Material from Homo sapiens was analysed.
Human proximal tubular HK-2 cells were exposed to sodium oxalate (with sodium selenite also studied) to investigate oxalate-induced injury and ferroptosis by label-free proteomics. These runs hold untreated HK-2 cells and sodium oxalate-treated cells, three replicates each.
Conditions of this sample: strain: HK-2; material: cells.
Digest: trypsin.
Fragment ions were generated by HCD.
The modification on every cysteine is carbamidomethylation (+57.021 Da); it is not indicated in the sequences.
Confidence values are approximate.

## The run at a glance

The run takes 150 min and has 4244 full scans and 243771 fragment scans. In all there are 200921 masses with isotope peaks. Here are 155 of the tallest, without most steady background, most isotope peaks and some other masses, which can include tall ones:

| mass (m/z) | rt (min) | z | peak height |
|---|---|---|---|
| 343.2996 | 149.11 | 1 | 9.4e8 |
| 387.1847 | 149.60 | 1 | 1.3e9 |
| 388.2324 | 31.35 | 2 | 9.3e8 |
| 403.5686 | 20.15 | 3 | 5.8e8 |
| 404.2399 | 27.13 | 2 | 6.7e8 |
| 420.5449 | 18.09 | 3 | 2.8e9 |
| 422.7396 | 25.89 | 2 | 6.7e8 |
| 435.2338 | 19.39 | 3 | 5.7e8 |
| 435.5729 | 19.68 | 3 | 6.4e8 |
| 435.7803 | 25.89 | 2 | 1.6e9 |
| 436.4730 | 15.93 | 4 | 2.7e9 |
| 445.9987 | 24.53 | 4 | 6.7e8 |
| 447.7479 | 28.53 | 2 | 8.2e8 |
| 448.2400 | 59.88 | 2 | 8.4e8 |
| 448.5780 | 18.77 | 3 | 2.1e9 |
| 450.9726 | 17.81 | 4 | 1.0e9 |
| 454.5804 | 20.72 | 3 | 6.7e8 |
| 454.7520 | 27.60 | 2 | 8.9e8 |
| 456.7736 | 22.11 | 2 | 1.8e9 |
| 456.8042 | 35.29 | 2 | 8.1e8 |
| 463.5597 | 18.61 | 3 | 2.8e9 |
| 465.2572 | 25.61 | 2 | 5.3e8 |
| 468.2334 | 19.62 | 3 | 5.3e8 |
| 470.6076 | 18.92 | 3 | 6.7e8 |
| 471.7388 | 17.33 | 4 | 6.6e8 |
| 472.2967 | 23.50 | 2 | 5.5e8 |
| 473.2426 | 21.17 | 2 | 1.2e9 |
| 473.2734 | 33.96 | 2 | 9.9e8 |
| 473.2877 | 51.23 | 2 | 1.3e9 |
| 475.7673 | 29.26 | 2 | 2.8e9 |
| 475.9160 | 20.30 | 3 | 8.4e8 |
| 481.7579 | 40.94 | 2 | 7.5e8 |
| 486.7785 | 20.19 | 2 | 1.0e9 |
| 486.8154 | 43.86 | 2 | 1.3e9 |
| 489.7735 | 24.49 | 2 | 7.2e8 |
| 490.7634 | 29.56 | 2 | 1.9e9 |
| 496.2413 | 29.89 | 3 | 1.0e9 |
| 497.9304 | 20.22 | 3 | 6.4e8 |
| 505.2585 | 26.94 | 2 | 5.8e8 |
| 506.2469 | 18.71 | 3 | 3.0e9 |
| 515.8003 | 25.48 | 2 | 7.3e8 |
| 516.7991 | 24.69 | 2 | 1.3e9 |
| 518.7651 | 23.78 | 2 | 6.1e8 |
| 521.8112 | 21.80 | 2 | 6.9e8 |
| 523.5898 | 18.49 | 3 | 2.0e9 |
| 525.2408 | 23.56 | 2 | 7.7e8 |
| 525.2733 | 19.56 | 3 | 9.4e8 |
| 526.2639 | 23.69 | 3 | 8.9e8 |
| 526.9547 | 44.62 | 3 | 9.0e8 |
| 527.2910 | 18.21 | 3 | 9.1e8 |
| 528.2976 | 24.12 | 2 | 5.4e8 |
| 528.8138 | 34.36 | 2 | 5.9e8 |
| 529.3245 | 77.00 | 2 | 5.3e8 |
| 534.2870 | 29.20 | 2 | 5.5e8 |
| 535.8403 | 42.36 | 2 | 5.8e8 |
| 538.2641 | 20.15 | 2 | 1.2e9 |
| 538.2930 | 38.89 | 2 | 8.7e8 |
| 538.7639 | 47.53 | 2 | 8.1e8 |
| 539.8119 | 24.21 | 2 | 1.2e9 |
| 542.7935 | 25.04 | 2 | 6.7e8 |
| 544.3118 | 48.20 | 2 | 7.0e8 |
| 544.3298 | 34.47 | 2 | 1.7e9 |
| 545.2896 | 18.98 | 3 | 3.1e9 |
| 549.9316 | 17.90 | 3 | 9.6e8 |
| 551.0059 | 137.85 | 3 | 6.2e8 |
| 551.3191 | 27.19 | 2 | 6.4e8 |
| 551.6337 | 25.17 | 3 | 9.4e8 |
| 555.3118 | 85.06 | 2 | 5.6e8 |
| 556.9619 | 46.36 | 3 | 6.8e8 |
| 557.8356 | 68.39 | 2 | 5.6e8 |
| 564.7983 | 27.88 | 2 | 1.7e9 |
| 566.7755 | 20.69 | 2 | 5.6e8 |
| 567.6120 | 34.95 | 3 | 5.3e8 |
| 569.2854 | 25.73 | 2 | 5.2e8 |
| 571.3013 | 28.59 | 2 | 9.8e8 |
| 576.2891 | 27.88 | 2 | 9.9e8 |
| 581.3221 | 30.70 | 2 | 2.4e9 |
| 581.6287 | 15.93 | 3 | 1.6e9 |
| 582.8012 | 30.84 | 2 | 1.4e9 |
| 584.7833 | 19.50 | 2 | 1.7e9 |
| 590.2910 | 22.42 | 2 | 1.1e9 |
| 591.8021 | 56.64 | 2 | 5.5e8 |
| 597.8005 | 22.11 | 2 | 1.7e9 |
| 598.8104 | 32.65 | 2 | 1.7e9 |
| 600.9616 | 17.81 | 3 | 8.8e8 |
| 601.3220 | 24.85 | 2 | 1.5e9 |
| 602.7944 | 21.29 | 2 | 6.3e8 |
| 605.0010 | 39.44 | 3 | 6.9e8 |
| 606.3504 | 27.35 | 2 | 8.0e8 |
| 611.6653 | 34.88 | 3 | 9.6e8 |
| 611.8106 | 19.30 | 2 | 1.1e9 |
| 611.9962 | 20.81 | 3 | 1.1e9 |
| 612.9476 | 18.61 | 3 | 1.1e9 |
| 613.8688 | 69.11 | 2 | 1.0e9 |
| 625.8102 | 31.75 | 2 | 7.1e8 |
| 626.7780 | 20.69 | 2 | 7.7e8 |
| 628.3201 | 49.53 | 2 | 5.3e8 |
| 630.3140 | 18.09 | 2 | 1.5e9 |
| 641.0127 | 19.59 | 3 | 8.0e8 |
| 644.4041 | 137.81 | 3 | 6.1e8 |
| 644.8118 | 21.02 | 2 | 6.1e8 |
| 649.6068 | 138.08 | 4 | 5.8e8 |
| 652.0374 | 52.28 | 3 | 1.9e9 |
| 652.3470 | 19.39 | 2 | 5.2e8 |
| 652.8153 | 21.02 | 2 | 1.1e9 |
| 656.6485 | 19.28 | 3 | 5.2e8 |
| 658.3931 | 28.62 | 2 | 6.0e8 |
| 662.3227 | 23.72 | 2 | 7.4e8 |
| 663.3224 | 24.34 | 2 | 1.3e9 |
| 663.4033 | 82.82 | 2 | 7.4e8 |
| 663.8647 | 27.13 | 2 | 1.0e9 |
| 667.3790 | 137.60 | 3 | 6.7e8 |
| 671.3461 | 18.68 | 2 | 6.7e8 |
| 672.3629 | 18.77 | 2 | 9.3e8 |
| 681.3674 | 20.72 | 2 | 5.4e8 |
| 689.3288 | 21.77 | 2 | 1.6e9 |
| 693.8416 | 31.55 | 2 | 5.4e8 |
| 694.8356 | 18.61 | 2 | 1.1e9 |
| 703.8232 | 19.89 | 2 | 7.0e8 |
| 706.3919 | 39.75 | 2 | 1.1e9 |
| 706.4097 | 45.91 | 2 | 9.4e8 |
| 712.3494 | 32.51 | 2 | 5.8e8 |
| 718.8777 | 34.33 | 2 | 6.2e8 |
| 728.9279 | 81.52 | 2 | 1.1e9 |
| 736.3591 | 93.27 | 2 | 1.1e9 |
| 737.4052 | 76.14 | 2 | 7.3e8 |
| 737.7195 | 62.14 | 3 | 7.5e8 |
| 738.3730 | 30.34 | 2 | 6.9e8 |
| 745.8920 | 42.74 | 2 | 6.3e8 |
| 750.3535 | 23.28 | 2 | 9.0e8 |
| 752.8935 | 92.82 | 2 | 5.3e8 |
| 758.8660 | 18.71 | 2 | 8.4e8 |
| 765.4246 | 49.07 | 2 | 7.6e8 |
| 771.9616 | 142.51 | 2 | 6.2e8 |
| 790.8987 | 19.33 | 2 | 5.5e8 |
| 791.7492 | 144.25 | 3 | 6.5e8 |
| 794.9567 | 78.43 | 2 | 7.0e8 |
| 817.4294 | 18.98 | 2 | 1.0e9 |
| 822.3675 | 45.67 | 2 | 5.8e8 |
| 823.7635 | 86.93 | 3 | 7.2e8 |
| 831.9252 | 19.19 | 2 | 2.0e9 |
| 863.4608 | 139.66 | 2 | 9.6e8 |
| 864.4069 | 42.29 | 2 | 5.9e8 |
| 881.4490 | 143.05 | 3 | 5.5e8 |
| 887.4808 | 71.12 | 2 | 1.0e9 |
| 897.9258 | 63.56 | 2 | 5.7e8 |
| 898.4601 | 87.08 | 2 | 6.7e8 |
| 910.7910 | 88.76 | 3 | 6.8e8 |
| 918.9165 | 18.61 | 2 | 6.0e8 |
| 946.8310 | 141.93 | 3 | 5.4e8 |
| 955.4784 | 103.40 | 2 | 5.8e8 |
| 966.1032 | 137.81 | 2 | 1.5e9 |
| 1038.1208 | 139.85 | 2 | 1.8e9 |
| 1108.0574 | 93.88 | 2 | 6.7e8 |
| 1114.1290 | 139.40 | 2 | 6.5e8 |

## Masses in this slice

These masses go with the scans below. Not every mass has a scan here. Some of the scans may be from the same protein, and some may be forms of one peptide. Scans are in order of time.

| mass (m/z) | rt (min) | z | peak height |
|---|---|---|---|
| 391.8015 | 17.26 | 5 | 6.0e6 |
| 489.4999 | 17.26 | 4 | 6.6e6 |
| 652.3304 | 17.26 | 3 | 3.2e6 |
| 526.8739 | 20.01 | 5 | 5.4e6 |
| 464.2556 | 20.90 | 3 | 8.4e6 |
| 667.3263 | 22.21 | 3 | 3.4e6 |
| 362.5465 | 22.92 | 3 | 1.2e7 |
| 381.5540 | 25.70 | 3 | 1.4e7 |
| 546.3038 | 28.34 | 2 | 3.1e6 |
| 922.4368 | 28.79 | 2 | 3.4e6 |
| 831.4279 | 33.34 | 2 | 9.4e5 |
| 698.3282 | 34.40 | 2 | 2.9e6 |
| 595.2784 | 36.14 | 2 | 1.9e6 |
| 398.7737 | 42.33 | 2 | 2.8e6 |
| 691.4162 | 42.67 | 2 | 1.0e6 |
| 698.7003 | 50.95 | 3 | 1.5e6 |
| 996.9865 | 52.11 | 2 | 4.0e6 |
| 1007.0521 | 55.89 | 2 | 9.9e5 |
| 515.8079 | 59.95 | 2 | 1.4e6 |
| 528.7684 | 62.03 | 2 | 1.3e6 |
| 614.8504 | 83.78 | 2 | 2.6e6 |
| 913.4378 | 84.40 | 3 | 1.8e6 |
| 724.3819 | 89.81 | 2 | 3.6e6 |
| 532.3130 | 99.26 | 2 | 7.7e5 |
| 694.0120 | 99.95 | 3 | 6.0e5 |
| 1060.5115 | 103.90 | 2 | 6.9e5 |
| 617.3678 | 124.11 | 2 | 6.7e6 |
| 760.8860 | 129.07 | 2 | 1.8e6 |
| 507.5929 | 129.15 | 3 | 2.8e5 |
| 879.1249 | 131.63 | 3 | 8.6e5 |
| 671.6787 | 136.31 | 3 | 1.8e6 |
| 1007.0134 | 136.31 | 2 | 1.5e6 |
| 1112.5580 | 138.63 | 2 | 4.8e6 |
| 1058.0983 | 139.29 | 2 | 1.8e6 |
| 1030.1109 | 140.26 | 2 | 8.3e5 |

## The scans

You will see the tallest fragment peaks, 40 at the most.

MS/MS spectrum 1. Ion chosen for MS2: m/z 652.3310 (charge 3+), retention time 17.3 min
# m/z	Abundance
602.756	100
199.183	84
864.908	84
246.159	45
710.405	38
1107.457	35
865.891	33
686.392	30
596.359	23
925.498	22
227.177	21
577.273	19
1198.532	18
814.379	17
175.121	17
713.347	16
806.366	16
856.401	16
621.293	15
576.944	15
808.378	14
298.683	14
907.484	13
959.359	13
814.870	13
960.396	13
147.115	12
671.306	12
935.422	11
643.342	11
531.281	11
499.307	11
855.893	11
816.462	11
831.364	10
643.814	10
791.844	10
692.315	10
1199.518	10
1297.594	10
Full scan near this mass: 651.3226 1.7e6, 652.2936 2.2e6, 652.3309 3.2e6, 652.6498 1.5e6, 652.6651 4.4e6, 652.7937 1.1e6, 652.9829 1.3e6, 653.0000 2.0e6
Peaks accounted for: 147.12 is y1+ +K, 671.31 is y5+, 808.38 is y6+ +H, 1198.53 is y9+ +ENF, 1297.59 is y10+ +V, 713.35 is y11++ +K, 814.38 is y13++ +SD, 864.91 is y14++ +T, 227.18 is b2+ +LI, 855.89 is y14-H2O++, 856.40 is y14-NH3++, 199.18 is a2+
Suggested sequence: LITSDKVENFHEEHEK
Conf.: 90%

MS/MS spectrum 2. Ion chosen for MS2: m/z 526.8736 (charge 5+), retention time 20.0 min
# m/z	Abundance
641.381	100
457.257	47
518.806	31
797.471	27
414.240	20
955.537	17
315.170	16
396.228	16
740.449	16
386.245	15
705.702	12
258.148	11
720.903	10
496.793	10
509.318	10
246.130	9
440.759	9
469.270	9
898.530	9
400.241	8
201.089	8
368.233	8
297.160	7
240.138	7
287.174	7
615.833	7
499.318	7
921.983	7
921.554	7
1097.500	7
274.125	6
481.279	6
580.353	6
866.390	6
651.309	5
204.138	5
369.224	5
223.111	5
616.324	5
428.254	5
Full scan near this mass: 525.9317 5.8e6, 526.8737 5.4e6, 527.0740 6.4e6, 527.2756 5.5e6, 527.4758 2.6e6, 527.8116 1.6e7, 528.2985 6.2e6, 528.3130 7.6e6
Peaks accounted for: 204.14 is y2+ +GK, 615.83 is y11++, 720.90 is y13++ +PL, 201.09 is b2+ +AE
Suggested sequence: AEDSICLADSKPLPHQNVTNHVGK
Conf.: 60%
Could also be: something else 40%

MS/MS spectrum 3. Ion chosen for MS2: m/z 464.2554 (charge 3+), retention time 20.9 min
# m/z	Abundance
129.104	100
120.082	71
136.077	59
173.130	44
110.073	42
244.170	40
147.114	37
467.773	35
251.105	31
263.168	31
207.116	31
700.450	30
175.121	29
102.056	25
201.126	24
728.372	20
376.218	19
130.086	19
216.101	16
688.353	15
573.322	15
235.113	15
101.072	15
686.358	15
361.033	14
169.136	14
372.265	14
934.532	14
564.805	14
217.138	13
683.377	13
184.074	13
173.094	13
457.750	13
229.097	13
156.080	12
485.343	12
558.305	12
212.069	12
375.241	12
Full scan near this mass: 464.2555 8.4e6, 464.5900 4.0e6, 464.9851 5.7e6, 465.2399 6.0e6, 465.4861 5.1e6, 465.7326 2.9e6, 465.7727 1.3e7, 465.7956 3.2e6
Peaks accounted for: 147.11 is y1+ +K, 244.17 is y2+ +P, 372.27 is y3+ +K, 485.34 is y4+ +I, 700.45 is y6+ +SQ, 934.53 is y8+ +SF, 467.77 is y8++, 229.10 is b2+ +NN, 129.10 is y1-H2O+, 130.09 is y1-NH3+, 573.32 is y10-NH3++, 212.07 is b2-NH3+, 101.07 is Imm-Q, 102.06 is Imm-E, 120.08 is Imm-F
Suggested sequence: NNEVSFSQIKPK
Conf.: 99%

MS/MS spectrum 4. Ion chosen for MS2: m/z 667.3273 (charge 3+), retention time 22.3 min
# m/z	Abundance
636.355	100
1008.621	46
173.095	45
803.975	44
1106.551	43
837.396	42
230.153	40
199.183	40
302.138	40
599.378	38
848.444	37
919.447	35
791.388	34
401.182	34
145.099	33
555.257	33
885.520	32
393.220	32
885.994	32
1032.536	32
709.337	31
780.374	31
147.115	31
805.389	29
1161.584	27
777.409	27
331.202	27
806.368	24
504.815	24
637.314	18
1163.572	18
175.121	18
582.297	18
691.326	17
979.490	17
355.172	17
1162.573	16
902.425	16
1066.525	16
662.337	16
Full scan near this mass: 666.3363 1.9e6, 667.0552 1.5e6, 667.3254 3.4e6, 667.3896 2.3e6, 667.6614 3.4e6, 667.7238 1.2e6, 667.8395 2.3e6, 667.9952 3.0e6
Peaks accounted for: 147.12 is y1+ +K, 777.41 is y7+, 848.44 is y8+ +A, 979.49 is y9+ +M, 1066.53 is y10+ +S, 1163.57 is y11+ +P, 582.30 is y11++, 401.18 is b3+ +RED, 555.26 is b5+ +PG, 709.34 is b7+ +PG, 355.17 is b7++, 780.37 is b8+ +A, 837.40 is b9+ +G, 637.31 is y13-H2O++, 791.39 is y17-H2O++, 691.33 is b7-H2O+, 302.14 is int. AET
Suggested sequence: REDPGPGAGPSMAETEALSK
Conf.: 99%

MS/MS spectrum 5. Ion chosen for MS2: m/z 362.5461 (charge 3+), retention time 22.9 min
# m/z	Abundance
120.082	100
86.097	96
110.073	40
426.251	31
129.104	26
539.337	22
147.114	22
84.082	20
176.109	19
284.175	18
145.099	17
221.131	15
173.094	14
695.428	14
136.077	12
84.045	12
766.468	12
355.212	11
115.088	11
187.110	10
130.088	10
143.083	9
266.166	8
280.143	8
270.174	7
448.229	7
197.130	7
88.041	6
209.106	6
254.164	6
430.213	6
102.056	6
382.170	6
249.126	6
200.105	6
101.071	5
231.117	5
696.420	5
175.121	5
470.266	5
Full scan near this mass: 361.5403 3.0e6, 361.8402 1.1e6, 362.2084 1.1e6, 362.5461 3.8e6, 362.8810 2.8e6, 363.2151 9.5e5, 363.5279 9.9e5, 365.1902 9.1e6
Peaks accounted for: 147.11 is y1+ +K, 284.18 is y2+ +H, 355.21 is y3+ +A, 426.25 is y4+ +A, 539.34 is y5+ +L, 270.17 is y5++, 695.43 is y7+ +GV, 766.47 is y8+ +A, 249.13 is b2+ +FT, 448.23 is b5+ +AAG, 470.27 is b10++, 129.10 is y1-H2O+, 130.09 is y1-NH3+, 266.17 is y2-H2O+, 231.12 is b2-H2O+, 430.21 is b5-H2O+, 221.13 is a2+, 115.09 is int. AA-CO, 143.08 is int. AA, 145.10 is int. TA-CO, 173.09 is int. TA, 200.11 is int. AAG, 209.11 is int. AH, 280.14 is int. AAH, 84.08 is Imm-K-NH3, 86.10 is Imm-L/I, 110.07 is Imm-H, 120.08 is Imm-F
Suggested sequence: FTAAGVLAAHK
Conf.: 99%

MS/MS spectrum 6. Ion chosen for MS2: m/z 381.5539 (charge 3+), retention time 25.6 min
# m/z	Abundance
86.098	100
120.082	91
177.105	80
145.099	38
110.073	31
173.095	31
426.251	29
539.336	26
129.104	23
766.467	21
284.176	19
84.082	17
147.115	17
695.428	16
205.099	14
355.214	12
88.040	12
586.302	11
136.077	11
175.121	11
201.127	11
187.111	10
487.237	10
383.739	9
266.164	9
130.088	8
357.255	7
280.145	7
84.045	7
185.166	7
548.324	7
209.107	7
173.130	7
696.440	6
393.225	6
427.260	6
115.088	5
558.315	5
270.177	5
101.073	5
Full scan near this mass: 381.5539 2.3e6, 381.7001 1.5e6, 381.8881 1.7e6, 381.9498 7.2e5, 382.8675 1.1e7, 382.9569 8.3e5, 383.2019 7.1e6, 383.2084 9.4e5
Relative to scan 5, this peptide measures about 57.02 Da heavier. The peaks in common include that scan's y1+, y2+, y3+, y4+, y5+, y7+ and y8+.
Peaks accounted for: 147.12 is y1+ +K, 284.18 is y2+ +H, 355.21 is y3+ +A, 426.25 is y4+ +A, 539.34 is y5+ +L, 695.43 is y7+ +GV, 766.47 is y8+ +A, 383.74 is y8++, 205.10 is b2+ +GF, 129.10 is y1-H2O+, 130.09 is y1-NH3+, 266.16 is y2-H2O+, 487.24 is b6-H2O+, 586.30 is b7-H2O+, 177.11 is a2+, 145.10 is int. TA-CO, 173.10 is int. TA, 209.11 is int. AH, 280.15 is int. AAH, 84.08 is Imm-K-NH3, 86.10 is Imm-L/I, 110.07 is Imm-H, 120.08 is Imm-F
Suggested sequence: GFTAAGVLAAHK
Conf.: 99%

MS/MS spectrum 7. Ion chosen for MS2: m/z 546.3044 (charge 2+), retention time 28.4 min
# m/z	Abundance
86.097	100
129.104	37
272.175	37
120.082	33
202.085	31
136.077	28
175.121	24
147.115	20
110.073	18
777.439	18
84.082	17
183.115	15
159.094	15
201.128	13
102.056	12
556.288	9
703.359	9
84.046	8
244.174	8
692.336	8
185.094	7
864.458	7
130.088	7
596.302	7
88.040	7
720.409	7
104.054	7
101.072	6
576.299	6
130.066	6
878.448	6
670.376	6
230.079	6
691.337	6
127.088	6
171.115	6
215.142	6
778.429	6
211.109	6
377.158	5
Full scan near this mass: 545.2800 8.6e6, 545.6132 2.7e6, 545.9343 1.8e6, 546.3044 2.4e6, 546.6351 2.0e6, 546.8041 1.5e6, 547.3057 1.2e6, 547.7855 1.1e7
Peaks accounted for: 147.12 is y1+ +K, 720.41 is y7+, 777.44 is y8+ +G, 202.09 is b2+ +SN, 129.10 is y1-H2O+, 130.09 is y1-NH3+, 84.08 is Imm-K-NH3, 86.10 is Imm-L/I, 120.08 is Imm-F
Suggested sequence: SNIGGFNAAIK
Conf.: 70%
Could also be: something else 30%

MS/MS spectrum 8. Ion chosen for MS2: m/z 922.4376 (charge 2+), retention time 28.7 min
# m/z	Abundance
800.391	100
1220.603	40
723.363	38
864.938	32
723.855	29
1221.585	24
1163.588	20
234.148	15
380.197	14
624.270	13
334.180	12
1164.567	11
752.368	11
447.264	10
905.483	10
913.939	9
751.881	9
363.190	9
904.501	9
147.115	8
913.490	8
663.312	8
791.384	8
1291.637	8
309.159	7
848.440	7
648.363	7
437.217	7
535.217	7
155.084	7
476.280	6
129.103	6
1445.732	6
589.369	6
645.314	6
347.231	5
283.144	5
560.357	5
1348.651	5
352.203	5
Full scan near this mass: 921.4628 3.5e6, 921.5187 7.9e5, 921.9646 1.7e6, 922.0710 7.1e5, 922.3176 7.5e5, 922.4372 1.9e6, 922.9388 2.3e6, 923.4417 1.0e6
Relative to scan 4, this peptide measures about 156.10 Da lighter. The peaks in common include scan 4's y1+, y8+ and y11+. Moved by the same mass: that scan's b8+ to 624.27 (b7+ here).
Peaks accounted for: 147.12 is y1+ +K, 234.15 is y2+ +S, 347.23 is y3+ +L, 648.36 is y6+ +TEA, 848.44 is y8+ +AE, 1163.59 is y11+ +PSM, 1220.60 is y12+ +G, 1291.64 is y13+ +A, 1348.65 is y14+ +G, 1445.73 is y15+ +P, 723.36 is y15++, 751.88 is y16++ +G, 800.39 is y17++ +P, 624.27 is b7+, 129.10 is y1-H2O+, 791.38 is y17-H2O++, 535.22 is b6-H2O+, 155.08 is int. PG, 283.14 is int. GPGA, 309.16 is int. PGPG, 380.20 is int. PGPGA, 437.22 is int. PGPGAG
Suggested sequence: EDPGPGAGPSMAETEALSK
Conf.: 99%

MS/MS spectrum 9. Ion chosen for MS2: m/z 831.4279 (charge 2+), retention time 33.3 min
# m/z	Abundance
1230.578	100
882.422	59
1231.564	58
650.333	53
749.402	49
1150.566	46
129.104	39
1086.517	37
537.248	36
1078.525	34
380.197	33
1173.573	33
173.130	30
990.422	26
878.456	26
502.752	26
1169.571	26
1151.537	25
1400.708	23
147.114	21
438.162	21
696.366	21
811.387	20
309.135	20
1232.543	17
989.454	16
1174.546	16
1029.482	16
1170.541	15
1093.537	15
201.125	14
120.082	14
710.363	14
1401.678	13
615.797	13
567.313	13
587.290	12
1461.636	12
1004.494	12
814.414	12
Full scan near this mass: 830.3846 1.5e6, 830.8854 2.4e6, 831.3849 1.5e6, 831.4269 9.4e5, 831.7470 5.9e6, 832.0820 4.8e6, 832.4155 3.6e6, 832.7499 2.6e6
Peaks accounted for: 147.11 is y1+ +K, 1169.57 is y10+, 710.36 is y12++ +HL, 380.20 is b3+ +LEH, 129.10 is y1-H2O+, 1151.54 is y10-H2O+, 1401.68 is y12-H2O+
Suggested sequence: LEHLSSLPTQMDYK
Conf.: 25%
Could also be: KTFSYAGFEMQPKK 5%; something else 70%
The evidence is split between these peptides.

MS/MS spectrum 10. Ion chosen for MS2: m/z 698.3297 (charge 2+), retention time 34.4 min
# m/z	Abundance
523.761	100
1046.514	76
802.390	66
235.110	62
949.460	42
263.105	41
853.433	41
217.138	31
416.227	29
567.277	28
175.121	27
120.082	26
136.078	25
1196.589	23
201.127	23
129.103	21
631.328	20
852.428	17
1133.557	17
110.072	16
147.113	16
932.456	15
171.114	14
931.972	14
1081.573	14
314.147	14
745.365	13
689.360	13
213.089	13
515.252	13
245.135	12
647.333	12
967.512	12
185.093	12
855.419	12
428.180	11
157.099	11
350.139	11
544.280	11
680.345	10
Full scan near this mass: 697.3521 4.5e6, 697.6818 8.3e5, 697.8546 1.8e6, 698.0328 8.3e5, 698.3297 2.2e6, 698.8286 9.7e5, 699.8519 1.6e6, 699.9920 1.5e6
Peaks accounted for: 175.12 is y1+ +R, 416.23 is y4+ +GPS, 631.33 is y6+ +SQ, 745.37 is y7+ +N, 802.39 is y8+ +G, 949.46 is y9+ +F, 1046.51 is y10+ +P, 523.76 is y10++, 1133.56 is y11+ +S, 567.28 is y11++, 263.11 is b2+ +DF, 350.14 is b3+ +S, 515.25 is y10-NH3++, 235.11 is a2+, 157.10 is int. SP-CO, 185.09 is int. SP, 120.08 is Imm-F
Suggested sequence: DFSPFGNSQGPSR
Conf.: 99%

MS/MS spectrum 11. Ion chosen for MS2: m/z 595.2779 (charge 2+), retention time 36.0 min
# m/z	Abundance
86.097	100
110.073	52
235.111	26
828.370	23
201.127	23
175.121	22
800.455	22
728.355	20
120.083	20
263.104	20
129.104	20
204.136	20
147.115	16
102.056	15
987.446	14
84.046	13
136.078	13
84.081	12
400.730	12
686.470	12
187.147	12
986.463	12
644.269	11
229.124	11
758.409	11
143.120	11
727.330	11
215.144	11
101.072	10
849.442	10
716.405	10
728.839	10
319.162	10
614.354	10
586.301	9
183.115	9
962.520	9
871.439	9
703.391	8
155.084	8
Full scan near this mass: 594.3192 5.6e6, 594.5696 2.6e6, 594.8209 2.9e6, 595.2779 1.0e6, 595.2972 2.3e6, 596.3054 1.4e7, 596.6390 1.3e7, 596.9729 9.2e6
Peaks accounted for: 175.12 is y1+ +R, 727.33 is y6+, 828.37 is y7+ +T, 263.10 is b2+ +DF, 235.11 is a2+, 120.08 is Imm-F
Suggested sequence: DFVTASSFCR
Conf.: 75%
Could also be: something else 25%

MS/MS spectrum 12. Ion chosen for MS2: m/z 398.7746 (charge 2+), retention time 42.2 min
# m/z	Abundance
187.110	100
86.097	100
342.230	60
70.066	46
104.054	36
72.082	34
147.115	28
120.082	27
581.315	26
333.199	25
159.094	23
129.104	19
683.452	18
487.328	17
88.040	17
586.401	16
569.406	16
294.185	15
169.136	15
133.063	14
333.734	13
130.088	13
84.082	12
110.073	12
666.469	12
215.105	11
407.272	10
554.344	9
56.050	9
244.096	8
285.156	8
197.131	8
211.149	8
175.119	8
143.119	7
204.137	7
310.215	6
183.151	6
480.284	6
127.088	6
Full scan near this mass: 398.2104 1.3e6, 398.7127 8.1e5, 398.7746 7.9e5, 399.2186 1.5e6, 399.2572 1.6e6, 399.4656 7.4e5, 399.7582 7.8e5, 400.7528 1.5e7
Peaks accounted for: 147.12 is y1+ +K, 204.14 is y2+ +G, 487.33 is y5+ +GLL, 586.40 is y6+ +V, 683.45 is y7+ +P, 342.23 is y7++, 211.15 is b2+ +IP, 310.22 is b3+ +V, 129.10 is y1-H2O+, 130.09 is y1-NH3+, 187.11 is y2-NH3+, 183.15 is a2+, 169.14 is int. PV-CO, 197.13 is int. PV, 70.07 is Imm-P, 72.08 is Imm-V, 84.08 is Imm-K-NH3, 86.10 is Imm-L/I
Suggested sequence: IPVGLLGK
Conf.: 99%

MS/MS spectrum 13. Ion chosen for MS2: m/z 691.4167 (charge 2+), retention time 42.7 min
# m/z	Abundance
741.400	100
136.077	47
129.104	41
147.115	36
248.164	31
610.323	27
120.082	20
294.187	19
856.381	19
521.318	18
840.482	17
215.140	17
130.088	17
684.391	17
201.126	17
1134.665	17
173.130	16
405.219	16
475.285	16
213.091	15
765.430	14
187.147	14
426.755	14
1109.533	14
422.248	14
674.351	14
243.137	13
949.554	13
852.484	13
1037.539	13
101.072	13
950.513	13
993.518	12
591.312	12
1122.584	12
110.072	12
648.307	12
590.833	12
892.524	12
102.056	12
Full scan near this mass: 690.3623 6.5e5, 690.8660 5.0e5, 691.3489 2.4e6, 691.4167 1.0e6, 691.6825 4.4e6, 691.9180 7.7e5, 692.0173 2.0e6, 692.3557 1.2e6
Peaks accounted for: 147.12 is y1+ +K, 248.16 is y2+ +T, 892.52 is b8+, 1134.67 is b10+ +IE, 129.10 is y1-H2O+, 130.09 is y1-NH3+, 102.06 is a1+
Suggested sequence: ERPPSLLVIETK
Conf.: 50%
Could also be: something else 50%

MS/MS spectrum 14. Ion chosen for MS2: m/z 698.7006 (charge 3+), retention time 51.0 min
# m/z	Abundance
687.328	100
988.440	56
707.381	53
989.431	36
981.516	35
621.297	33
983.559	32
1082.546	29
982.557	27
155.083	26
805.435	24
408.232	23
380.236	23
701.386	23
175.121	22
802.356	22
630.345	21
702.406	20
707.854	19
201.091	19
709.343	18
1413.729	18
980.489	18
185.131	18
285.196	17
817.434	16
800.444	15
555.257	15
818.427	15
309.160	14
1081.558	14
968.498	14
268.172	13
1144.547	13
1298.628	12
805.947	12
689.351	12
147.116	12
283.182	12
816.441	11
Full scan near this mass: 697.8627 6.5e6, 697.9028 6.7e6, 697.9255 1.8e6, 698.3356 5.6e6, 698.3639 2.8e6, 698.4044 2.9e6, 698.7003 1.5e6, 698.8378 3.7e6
Peaks accounted for: 175.12 is y1+ +R, 630.35 is y6+, 701.39 is y7+ +A, 800.44 is y8+ +V, 707.38 is b7+
Suggested sequence: THVNAIALQGCEVAPGFGPR
Conf.: 90%

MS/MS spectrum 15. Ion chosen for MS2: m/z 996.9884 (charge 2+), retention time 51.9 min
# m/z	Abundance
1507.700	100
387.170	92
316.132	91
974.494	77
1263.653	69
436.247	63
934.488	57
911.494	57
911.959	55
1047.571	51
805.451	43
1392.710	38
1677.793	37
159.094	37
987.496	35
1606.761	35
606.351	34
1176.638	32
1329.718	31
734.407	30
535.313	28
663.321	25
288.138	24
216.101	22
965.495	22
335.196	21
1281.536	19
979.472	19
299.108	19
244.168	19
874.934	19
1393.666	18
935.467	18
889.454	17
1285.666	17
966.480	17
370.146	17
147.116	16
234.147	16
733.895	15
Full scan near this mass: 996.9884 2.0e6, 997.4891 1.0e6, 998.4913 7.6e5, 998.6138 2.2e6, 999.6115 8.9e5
Peaks accounted for: 147.12 is y1+ +K, 234.15 is y2+ +S, 335.20 is y3+ +T, 436.25 is y4+ +T, 535.31 is y5+ +V, 606.35 is y6+ +A, 734.41 is y7+ +Q, 805.45 is y8+ +A, 934.49 is y9+ +E, 1047.57 is y10+ +L, 1176.64 is y11+ +E, 1263.65 is y12+ +S, 1392.71 is y13+ +E, 1507.70 is y14+ +D, 1606.76 is y15+ +V, 1677.79 is y16+ +A, 316.13 is b2+ +WE, 387.17 is b3+ +A, 288.14 is a2+, 159.09 is Imm-W
Suggested sequence: WEAVDESELEAQAVTTSK
Conf.: 99%

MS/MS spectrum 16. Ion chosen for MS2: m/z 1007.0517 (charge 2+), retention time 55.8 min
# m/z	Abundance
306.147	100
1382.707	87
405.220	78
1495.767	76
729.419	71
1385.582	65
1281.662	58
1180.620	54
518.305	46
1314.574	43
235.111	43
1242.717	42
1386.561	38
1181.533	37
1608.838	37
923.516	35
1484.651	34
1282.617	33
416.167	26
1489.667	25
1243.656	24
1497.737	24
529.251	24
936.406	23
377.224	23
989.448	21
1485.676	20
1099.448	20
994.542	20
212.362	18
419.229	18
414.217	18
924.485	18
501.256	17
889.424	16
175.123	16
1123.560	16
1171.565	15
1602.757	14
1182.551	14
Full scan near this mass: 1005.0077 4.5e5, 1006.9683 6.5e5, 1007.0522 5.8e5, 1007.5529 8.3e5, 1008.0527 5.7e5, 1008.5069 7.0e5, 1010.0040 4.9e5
Peaks accounted for: 729.42 is y7+, 923.52 is y9+ +GH, 994.54 is y10+ +A, 1123.56 is y11+ +E, 1180.62 is y12+ +G, 1281.66 is y13+ +T, 1382.71 is y14+ +T, 1495.77 is y15+ +L, 1608.84 is y16+ +I, 235.11 is b2+ +AY, 306.15 is b3+ +A, 405.22 is b4+ +V, 518.31 is b5+ +I, 377.22 is a4+
Suggested sequence: AYAVILTTGEAGHPSADVLK
Conf.: 90%

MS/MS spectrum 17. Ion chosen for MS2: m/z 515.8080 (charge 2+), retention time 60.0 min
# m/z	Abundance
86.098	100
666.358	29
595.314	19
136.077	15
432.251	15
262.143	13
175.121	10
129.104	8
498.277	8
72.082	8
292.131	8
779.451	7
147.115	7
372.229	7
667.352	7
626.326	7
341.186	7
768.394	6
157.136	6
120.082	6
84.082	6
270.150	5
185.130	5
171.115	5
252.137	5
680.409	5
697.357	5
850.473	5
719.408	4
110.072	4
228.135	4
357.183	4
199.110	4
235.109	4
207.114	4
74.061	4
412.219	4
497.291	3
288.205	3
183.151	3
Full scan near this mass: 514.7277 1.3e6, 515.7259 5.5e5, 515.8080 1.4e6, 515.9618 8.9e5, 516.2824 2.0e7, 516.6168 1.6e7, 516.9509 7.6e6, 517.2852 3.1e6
Peaks accounted for: 147.12 is y1+ +K, 372.23 is y4+ +PGA, 719.41 is y7+ +SFI, 199.11 is b2+ +TP, 129.10 is y1-H2O+, 74.06 is a1+, 171.12 is a2+, 84.08 is Imm-K-NH3, 86.10 is Imm-L/I, 120.08 is Imm-F
Suggested sequence: TPLSFIPGAK
Conf.: 40%
Could also be: something else 60%

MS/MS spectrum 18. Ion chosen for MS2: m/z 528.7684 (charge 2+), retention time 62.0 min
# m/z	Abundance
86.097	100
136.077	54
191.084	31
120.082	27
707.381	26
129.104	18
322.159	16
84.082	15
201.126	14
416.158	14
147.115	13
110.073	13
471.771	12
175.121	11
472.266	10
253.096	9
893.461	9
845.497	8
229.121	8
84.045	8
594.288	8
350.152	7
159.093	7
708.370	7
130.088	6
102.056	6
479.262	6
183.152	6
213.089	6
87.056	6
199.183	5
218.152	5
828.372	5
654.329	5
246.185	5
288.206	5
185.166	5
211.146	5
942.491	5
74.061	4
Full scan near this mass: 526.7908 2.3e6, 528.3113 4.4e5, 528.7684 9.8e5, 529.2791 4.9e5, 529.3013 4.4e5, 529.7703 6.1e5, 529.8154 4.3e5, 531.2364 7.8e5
Peaks accounted for: 147.12 is y1+ +K, 218.15 is y2+ +A, 479.26 is y4+ +NF, 594.29 is y5+ +D, 707.38 is y6+ +L, 893.46 is y7+ +W, 350.15 is b2+ +YW, 129.10 is y1-H2O+, 130.09 is y1-NH3+, 201.13 is y2-NH3+, 322.16 is a2+, 229.12 is int. LD, 84.08 is Imm-K-NH3, 86.10 is Imm-L/I, 87.06 is Imm-N, 120.08 is Imm-F, 136.08 is Imm-Y, 159.09 is Imm-W
Suggested sequence: YWLDNFAK
Conf.: 99%

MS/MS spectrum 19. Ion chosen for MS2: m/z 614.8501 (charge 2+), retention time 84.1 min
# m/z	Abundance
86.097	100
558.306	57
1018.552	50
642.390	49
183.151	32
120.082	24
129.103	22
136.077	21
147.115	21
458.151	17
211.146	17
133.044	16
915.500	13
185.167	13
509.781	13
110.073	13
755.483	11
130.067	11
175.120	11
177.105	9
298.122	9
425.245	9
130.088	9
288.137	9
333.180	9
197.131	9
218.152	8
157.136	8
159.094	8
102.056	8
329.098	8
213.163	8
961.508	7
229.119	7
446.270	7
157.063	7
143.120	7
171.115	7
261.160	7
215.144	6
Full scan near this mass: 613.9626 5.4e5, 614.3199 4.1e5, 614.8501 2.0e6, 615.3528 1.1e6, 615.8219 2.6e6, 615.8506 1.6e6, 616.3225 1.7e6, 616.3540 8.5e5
Peaks accounted for: 147.12 is y1+ +K, 1018.55 is y8+, 509.78 is y8++, 558.31 is y9++ +P, 211.15 is b2+ +LP, 129.10 is y1-H2O+, 130.09 is y1-NH3+, 183.15 is a2+, 288.14 is int. TW, 86.10 is Imm-L/I, 133.04 is Imm-C(cam), 159.09 is Imm-W
Suggested sequence: LPPTLCTWLK
Conf.: 90%

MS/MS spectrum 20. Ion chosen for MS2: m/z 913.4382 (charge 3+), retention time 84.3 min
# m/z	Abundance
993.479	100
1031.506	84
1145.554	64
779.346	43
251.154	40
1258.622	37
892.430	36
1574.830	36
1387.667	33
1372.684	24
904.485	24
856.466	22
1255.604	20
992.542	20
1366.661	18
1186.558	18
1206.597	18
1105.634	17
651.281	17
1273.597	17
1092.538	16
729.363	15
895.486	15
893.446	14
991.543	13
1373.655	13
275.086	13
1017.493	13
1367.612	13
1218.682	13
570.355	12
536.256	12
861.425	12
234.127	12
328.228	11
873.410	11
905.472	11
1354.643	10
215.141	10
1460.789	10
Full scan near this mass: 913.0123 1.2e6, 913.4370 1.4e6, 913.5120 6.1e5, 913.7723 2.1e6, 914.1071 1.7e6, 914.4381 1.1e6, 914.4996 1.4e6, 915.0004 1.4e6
Peaks accounted for: 536.26 is y4+, 651.28 is y5+ +D, 779.35 is y6+ +Q, 892.43 is y7+ +I, 993.48 is y8+ +T, 1092.54 is y9+ +V, 1206.60 is y10+ +N, 729.36 is b6+, 1186.56 is b10+, 1273.60 is b11+ +S, 1372.68 is b12+ +V, 873.41 is b15++ +CNV, 1255.60 is b11-H2O+, 1354.64 is b12-H2O+
Suggested sequence: DYTVLHPSCLSVCNVTIQDTMER
Conf.: 99%

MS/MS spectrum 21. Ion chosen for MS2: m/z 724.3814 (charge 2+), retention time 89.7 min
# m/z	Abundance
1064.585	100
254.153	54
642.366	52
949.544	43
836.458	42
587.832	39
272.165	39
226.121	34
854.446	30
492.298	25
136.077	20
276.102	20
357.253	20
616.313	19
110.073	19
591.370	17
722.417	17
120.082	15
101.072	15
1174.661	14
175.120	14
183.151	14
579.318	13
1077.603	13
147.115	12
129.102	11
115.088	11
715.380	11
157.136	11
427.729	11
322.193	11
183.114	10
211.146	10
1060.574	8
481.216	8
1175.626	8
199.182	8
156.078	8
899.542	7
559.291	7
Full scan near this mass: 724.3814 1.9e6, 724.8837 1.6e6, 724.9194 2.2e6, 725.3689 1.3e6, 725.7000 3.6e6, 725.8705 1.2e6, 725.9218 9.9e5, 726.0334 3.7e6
Peaks accounted for: 175.12 is y1+ +R, 322.19 is y2+ +F, 492.30 is y4+ +GL, 591.37 is y5+ +V, 722.42 is y6+ +M, 836.46 is y7+ +N, 949.54 is y8+ +L, 1077.60 is y9+ +Q, 1174.66 is y10+ +P, 587.83 is y10++, 1060.57 is y9-NH3+, 579.32 is y10-NH3++, 481.22 is b5-H2O+, 715.38 is precursor-H2O++, 101.07 is Imm-Q, 120.08 is Imm-F
Suggested sequence: EGSPQLNMVGLFR
Conf.: 99%

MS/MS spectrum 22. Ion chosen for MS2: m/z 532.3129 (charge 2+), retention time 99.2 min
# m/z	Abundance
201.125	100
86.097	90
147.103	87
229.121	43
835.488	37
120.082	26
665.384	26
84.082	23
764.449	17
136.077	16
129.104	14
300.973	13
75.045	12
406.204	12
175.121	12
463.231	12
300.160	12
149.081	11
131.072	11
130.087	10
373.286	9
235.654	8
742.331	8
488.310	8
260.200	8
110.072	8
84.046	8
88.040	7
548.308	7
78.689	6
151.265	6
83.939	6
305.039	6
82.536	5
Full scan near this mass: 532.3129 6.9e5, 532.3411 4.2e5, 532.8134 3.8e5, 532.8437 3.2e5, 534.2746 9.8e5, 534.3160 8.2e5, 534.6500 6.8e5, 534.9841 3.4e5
Peaks accounted for: 260.20 is y2+ +LK, 373.29 is y3+ +L, 229.12 is b2+ +DL, 300.16 is b3+ +A, 129.10 is y1-H2O+, 130.09 is y1-NH3+, 88.04 is a1+, 201.13 is a2+, 406.20 is int. YEL, 84.05 is Imm-E-H2O, 84.08 is Imm-K-NH3, 86.10 is Imm-L/I, 136.08 is Imm-Y
Suggested sequence: DLAVYELLK
Conf.: 75%
Could also be: something else 25%

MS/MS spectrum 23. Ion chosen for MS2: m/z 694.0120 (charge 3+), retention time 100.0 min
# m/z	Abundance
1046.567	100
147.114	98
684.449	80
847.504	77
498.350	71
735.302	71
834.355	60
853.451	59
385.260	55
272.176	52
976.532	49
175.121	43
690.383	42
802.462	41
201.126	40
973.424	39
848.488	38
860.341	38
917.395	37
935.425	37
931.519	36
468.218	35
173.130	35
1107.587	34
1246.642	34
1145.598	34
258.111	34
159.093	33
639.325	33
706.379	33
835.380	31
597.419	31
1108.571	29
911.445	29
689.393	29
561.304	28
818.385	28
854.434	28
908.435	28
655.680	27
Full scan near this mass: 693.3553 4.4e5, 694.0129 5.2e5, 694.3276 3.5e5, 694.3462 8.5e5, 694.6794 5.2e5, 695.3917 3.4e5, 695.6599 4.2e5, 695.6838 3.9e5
Peaks accounted for: 175.12 is y1+ +R, 272.18 is y2+ +P, 385.26 is y3+ +L, 498.35 is y4+ +L, 597.42 is y5+ +V, 684.45 is y6+ +S, 847.50 is y7+ +Y, 1107.59 is y9+ +ME, 258.11 is b2+ +QE, 860.34 is b7+, 973.42 is b8+ +I
Suggested sequence: QEEEQSEIMEYSVLLPR
Conf.: 99%

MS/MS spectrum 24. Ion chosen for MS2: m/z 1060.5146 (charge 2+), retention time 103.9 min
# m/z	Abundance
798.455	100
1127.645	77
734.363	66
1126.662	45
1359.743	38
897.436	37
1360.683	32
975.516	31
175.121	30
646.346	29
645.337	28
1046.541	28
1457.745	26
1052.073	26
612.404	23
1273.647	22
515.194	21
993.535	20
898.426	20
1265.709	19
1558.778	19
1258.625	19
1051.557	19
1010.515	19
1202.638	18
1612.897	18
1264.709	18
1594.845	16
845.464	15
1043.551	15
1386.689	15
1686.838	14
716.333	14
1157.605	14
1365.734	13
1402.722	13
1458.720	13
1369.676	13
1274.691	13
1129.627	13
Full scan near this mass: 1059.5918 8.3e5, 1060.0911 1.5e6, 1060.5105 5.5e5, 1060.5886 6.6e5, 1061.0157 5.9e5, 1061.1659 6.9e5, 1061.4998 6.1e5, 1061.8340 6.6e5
Peaks accounted for: 734.36 is y6+, 897.44 is y7+ +Y, 1010.52 is y8+ +I, 1258.63 is y10+ +TF, 1386.69 is y11+ +Q, 1457.75 is y12+ +A, 1558.78 is y13+ +T, 1686.84 is y15+ +GA, 1369.68 is y11-NH3+
Suggested sequence: SGSMAGATAQTFIYPMEVMK
Conf.: 90%

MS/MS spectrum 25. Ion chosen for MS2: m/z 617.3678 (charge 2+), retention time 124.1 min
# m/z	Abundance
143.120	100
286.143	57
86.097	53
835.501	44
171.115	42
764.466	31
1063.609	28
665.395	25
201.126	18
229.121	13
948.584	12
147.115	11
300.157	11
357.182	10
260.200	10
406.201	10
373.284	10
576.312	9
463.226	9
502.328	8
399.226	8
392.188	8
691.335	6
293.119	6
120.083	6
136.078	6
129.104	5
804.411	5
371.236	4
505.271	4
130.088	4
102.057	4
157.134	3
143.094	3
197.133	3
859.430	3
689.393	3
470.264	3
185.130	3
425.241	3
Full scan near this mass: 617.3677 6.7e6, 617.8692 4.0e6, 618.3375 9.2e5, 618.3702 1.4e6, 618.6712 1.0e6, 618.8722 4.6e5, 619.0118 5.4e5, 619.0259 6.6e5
Peaks accounted for: 147.12 is y1+ +K, 260.20 is y2+ +L, 373.28 is y3+ +L, 502.33 is y4+ +E, 665.40 is y5+ +Y, 764.47 is y6+ +V, 835.50 is y7+ +A, 948.58 is y8+ +L, 1063.61 is y9+ +D, 171.12 is b2+ +GI, 286.14 is b3+ +D, 399.23 is b4+ +L, 470.26 is b5+ +A, 129.10 is y1-H2O+, 130.09 is y1-NH3+, 143.12 is a2+, 371.24 is a4+, 157.13 is int. LA-CO, 185.13 is int. LA, 201.13 is int. ID-CO, 229.12 is int. ID, 293.12 is int. YE, 300.16 is int. DLA, 392.19 is int. VYE, 406.20 is int. YEL, 463.23 is int. AVYE, 505.27 is int. VYEL, 86.10 is Imm-L/I, 102.06 is Imm-E, 136.08 is Imm-Y
Suggested sequence: GIDLAVYELLK
Conf.: 99%

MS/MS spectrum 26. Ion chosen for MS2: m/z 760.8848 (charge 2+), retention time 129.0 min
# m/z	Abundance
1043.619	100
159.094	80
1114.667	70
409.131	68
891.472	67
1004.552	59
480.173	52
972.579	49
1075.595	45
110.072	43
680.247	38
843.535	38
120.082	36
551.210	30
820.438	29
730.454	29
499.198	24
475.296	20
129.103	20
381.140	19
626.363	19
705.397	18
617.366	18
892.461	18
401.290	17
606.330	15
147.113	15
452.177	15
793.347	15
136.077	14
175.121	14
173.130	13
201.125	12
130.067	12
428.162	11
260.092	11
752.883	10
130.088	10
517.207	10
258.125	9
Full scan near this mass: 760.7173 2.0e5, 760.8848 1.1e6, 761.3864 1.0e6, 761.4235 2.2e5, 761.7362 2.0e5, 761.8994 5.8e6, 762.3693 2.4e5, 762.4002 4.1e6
Peaks accounted for: 147.11 is y1+ +K, 475.30 is y4+ +SQL, 606.33 is y5+ +M, 705.40 is y6+ +V, 820.44 is y7+ +D, 891.47 is y8+ +A, 1004.55 is y9+ +L, 1075.60 is y10+ +A, 260.09 is b3+ +DGS, 517.21 is b5+ +WA, 129.10 is y1-H2O+, 130.09 is y1-NH3+, 428.16 is b4-H2O+, 499.20 is b5-H2O+, 159.09 is Imm-W
Suggested sequence: DGSWALADVMSQLK
Conf.: 99%

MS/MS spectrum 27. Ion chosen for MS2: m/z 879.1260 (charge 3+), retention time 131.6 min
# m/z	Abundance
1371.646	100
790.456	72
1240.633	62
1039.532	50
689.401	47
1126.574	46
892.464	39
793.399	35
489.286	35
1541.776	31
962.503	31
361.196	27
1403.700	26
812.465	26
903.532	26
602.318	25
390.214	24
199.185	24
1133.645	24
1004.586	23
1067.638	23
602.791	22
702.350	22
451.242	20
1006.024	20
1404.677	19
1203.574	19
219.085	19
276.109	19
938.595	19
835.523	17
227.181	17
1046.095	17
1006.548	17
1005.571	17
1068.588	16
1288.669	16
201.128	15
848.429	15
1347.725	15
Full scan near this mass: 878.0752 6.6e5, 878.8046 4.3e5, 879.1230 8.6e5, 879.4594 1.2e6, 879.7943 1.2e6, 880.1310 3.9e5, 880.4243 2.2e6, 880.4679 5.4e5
Peaks accounted for: 390.21 is y4+, 489.29 is y5+ +V, 689.40 is y7+ +SI, 790.46 is y8+ +T, 903.53 is y9+ +L, 1004.59 is y10+ +T, 1133.65 is y11+ +E, 1347.73 is y13+ +DV, 201.13 is b2+ +VT
Suggested sequence: VTPEALHYDYVDVETLTSIVSAGR
Conf.: 90%

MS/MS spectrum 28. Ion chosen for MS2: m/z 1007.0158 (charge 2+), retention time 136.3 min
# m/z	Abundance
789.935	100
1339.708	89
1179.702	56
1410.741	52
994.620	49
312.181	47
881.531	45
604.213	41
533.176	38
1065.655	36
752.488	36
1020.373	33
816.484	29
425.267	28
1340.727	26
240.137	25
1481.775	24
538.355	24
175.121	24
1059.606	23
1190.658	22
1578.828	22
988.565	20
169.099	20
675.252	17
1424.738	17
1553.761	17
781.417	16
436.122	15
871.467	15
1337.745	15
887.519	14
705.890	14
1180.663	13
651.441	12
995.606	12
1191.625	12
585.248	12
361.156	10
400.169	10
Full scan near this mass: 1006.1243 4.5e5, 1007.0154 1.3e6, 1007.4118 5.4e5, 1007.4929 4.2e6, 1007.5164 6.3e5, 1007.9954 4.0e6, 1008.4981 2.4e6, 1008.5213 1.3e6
Peaks accounted for: 175.12 is y1+ +R, 816.48 is y7+, 887.52 is y8+ +A, 988.57 is y9+ +T, 1059.61 is y10+ +A, 1190.66 is y11+ +M, 1424.74 is y13+ +SF, 1553.76 is y14+ +E, 361.16 is b4+
Suggested sequence: SAMAVESFMATAPFVQIGR
Conf.: 99%

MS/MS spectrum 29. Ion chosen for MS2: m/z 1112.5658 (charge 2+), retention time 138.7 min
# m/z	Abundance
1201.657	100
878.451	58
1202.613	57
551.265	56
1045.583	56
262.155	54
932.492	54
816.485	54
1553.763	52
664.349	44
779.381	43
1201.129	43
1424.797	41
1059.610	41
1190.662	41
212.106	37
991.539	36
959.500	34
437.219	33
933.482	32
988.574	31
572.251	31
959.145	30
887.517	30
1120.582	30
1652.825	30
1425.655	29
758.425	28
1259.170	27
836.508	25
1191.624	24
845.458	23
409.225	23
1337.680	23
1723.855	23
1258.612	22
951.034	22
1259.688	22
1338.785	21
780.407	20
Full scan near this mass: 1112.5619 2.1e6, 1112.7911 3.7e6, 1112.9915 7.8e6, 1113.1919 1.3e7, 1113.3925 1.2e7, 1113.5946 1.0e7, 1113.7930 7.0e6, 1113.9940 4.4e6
Compared with scan 28, the neutral mass is about 211.10 Da heavier. Recurring here: that scan's y7+, y8+, y9+, y10+, y11+ and y14+. Shifted by that mass: that scan's b4+ to 572.25 (b6+ here).
Peaks accounted for: 816.49 is y7+, 887.52 is y8+ +A, 988.57 is y9+ +T, 1059.61 is y10+ +A, 1190.66 is y11+ +M, 1337.68 is y12+ +F, 1553.76 is y14+ +ES, 1652.83 is y15+ +V, 1723.86 is y16+ +A, 212.11 is b2+ +NP, 572.25 is b6+
Suggested sequence: NPSAMAVESFMATAPFVQIGR
Conf.: 90%

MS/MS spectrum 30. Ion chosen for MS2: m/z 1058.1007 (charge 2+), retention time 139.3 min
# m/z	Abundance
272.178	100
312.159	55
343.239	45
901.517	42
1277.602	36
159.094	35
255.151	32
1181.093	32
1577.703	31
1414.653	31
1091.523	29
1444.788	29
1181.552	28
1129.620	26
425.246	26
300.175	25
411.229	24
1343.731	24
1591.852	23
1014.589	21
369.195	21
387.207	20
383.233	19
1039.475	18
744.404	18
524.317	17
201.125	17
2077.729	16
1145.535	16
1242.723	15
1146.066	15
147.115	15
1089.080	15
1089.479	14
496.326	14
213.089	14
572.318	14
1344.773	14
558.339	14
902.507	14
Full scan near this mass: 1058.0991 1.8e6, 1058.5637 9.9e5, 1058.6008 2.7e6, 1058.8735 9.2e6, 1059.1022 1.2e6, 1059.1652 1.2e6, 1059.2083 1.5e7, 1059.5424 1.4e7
Peaks accounted for: 147.12 is y1+ +K, 901.52 is y9+, 1014.59 is y10+ +L, 1129.62 is y11+ +D, 1242.72 is y12+ +I, 1343.73 is y13+ +T, 1444.79 is y14+ +T, 1591.85 is y15+ +F, 902.51 is y17++ +VL, 312.16 is b3+ +VPD, 411.23 is b4+ +V, 524.32 is b5+ +L, 383.23 is a4+
Suggested sequence: VPDVLFTTIDLPTDATVIGK
Conf.: 90%

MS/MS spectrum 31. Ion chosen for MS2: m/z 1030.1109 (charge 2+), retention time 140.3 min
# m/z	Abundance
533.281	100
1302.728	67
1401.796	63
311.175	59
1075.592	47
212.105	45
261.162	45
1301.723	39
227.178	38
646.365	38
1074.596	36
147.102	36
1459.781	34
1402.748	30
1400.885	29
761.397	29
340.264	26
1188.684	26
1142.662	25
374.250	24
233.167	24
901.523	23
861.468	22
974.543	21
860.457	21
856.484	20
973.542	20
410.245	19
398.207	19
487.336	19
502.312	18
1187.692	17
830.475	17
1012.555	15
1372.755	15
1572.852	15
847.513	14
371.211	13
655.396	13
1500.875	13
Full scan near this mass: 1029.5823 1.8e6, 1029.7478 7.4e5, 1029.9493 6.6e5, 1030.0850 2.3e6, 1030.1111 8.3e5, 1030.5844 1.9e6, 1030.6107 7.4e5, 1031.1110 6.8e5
Peaks accounted for: 261.16 is y2+ +NK, 502.31 is y4+ +LQ, 830.48 is y7+ +SQI, 901.52 is y8+ +A, 1142.66 is y10+ +LQ, 1372.76 is y12+ +TE, 1459.78 is y13+ +S, 1572.85 is y14+ +L, 860.46 is y15++ +F, 973.54 is y17++ +LL, 227.18 is b2+ +LL, 340.26 is b3+ +L, 487.34 is b4+ +F, 1012.56 is y9-NH3+, 374.25 is int. LLF
Suggested sequence: LLLFLSTELQASQILQNK
Conf.: 99%
Likely also present: IFSPNVVNLTLVDLPGMTK, charge 2, m/z 1029.58; its peaks: 533.28 is y5+, 646.37 is y6+, 761.40 is y7+, 1074.60 is y10+, 1301.72 is y12+

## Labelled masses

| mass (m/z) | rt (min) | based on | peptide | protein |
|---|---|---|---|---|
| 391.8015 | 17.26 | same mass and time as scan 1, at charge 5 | LITSDKVENFHEEHEK | WAPL |
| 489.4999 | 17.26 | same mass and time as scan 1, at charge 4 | LITSDKVENFHEEHEK | WAPL |
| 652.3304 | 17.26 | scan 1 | LITSDKVENFHEEHEK | WAPL |
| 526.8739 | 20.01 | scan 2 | AEDSICLADSKPLPHQNVTNHVGK (uncertain) | WAPL, if the peptide is right |
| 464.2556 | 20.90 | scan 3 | NNEVSFSQIKPK | PTPRJ |
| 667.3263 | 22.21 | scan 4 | REDPGPGAGPSMAETEALSK | HTATIP2 |
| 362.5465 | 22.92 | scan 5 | FTAAGVLAAHK | PYCR1 |
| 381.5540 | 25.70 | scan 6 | GFTAAGVLAAHK | PYCR1 |
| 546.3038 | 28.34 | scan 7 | SNIGGFNAAIK (uncertain) | RAB3GAP2, if the peptide is right |
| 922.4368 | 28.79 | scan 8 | EDPGPGAGPSMAETEALSK | HTATIP2 |
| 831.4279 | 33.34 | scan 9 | LEHLSSLPTQMDYK (only a guess) | SPCS1, if the peptide is right |
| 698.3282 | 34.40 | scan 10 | DFSPFGNSQGPSR | RAB3GAP2 |
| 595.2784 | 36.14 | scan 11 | DFVTASSFCR (uncertain) | IMP3, if the peptide is right |
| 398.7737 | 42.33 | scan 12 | IPVGLLGK | DDX27 |
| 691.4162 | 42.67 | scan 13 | ERPPSLLVIETK (uncertain) | U2SURP, if the peptide is right |
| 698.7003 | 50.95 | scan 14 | THVNAIALQGCEVAPGFGPR | AFAP1L1 |
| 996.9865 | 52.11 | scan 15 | WEAVDESELEAQAVTTSK | U2SURP |
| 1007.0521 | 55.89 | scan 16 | AYAVILTTGEAGHPSADVLK | PTPRJ |
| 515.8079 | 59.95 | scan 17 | TPLSFIPGAK (only a guess) | C2CD5, if the peptide is right |
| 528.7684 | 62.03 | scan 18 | YWLDNFAK | SLC25A24 |
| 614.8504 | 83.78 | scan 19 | LPPTLCTWLK | RAB3GAP2 |
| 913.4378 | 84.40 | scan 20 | DYTVLHPSCLSVCNVTIQDTMER | WAPL |
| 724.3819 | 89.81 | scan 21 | EGSPQLNMVGLFR | SLC25A24 |
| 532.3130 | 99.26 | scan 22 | DLAVYELLK (uncertain) | SLC25A24, if the peptide is right |
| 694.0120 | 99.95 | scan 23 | QEEEQSEIMEYSVLLPR | ADGRG1 |
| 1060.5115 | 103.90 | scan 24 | SGSMAGATAQTFIYPMEVMK | SLC25A24 |
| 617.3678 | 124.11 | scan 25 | GIDLAVYELLK | SLC25A24 |
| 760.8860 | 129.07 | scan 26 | DGSWALADVMSQLK | DDX27 |
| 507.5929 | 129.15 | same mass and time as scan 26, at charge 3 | DGSWALADVMSQLK | DDX27 |
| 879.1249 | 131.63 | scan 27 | VTPEALHYDYVDVETLTSIVSAGR | AFAP1L1 |
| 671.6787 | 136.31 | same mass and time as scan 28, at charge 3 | SAMAVESFMATAPFVQIGR | TMEM43 |
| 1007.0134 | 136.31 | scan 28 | SAMAVESFMATAPFVQIGR | TMEM43 |
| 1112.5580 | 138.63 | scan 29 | NPSAMAVESFMATAPFVQIGR | TMEM43 |
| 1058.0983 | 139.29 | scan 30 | VPDVLFTTIDLPTDATVIGK | C2CD5 |
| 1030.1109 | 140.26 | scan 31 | LLLFLSTELQASQILQNK | FAM98B |

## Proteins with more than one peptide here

- Scans 1 and 20: 2 peptides of Wings apart-like protein homolog (WAPL, Q7Z5K2). These scans cover residues 163-178 and 357-379 of its 1190 residues. Scan 2 may belong here too.
- Scans 3 and 16: 2 peptides of Receptor-type tyrosine-protein phosphatase eta (PTPRJ, Q12913). These scans cover residues 849-868 and 1005-1016 of its 1337 residues.
- Scans 4 and 8: 2 peptides of Isoform 3 of Protein HTATIP2 (HTATIP2, Q9BUP3-3). These scans cover residues 24-43 of its 276 residues.
- Scans 5 and 6: 2 peptides of Pyrroline-5-carboxylate reductase 1, mitochondrial (PYCR1, P32322). These scans cover residues 18-29 of its 319 residues.
- Scans 10 and 19: 2 peptides of Rab3 GTPase-activating protein non-catalytic subunit (RAB3GAP2, Q9H2M9). These scans cover residues 448-460 and 1331-1340 of its 1393 residues. Scan 7 may belong here too.
- Scans 12 and 26: 2 peptides of Probable ATP-dependent RNA helicase DDX27 (DDX27, Q96GQ7). These scans cover residues 65-78 and 218-225 of its 765 residues.
- Scans 14 and 27: 2 peptides of Actin filament-associated protein 1-like 1 (AFAP1L1, Q8TED9). These scans cover residues 456-475 and 515-538 of its 768 residues.
- Scans 18, 21, 24 and 25: 4 peptides of Mitochondrial adenyl nucleotide antiporter SLC25A24 (SLC25A24, Q6NUK1). These scans cover residues 294-313, 359-369, 371-378 and 420-432 of its 477 residues. Scan 22 may belong here too.
- Scans 28 and 29: 2 peptides of Transmembrane protein 43 (TMEM43, Q9BTV4). These scans cover residues 169-189 of its 400 residues.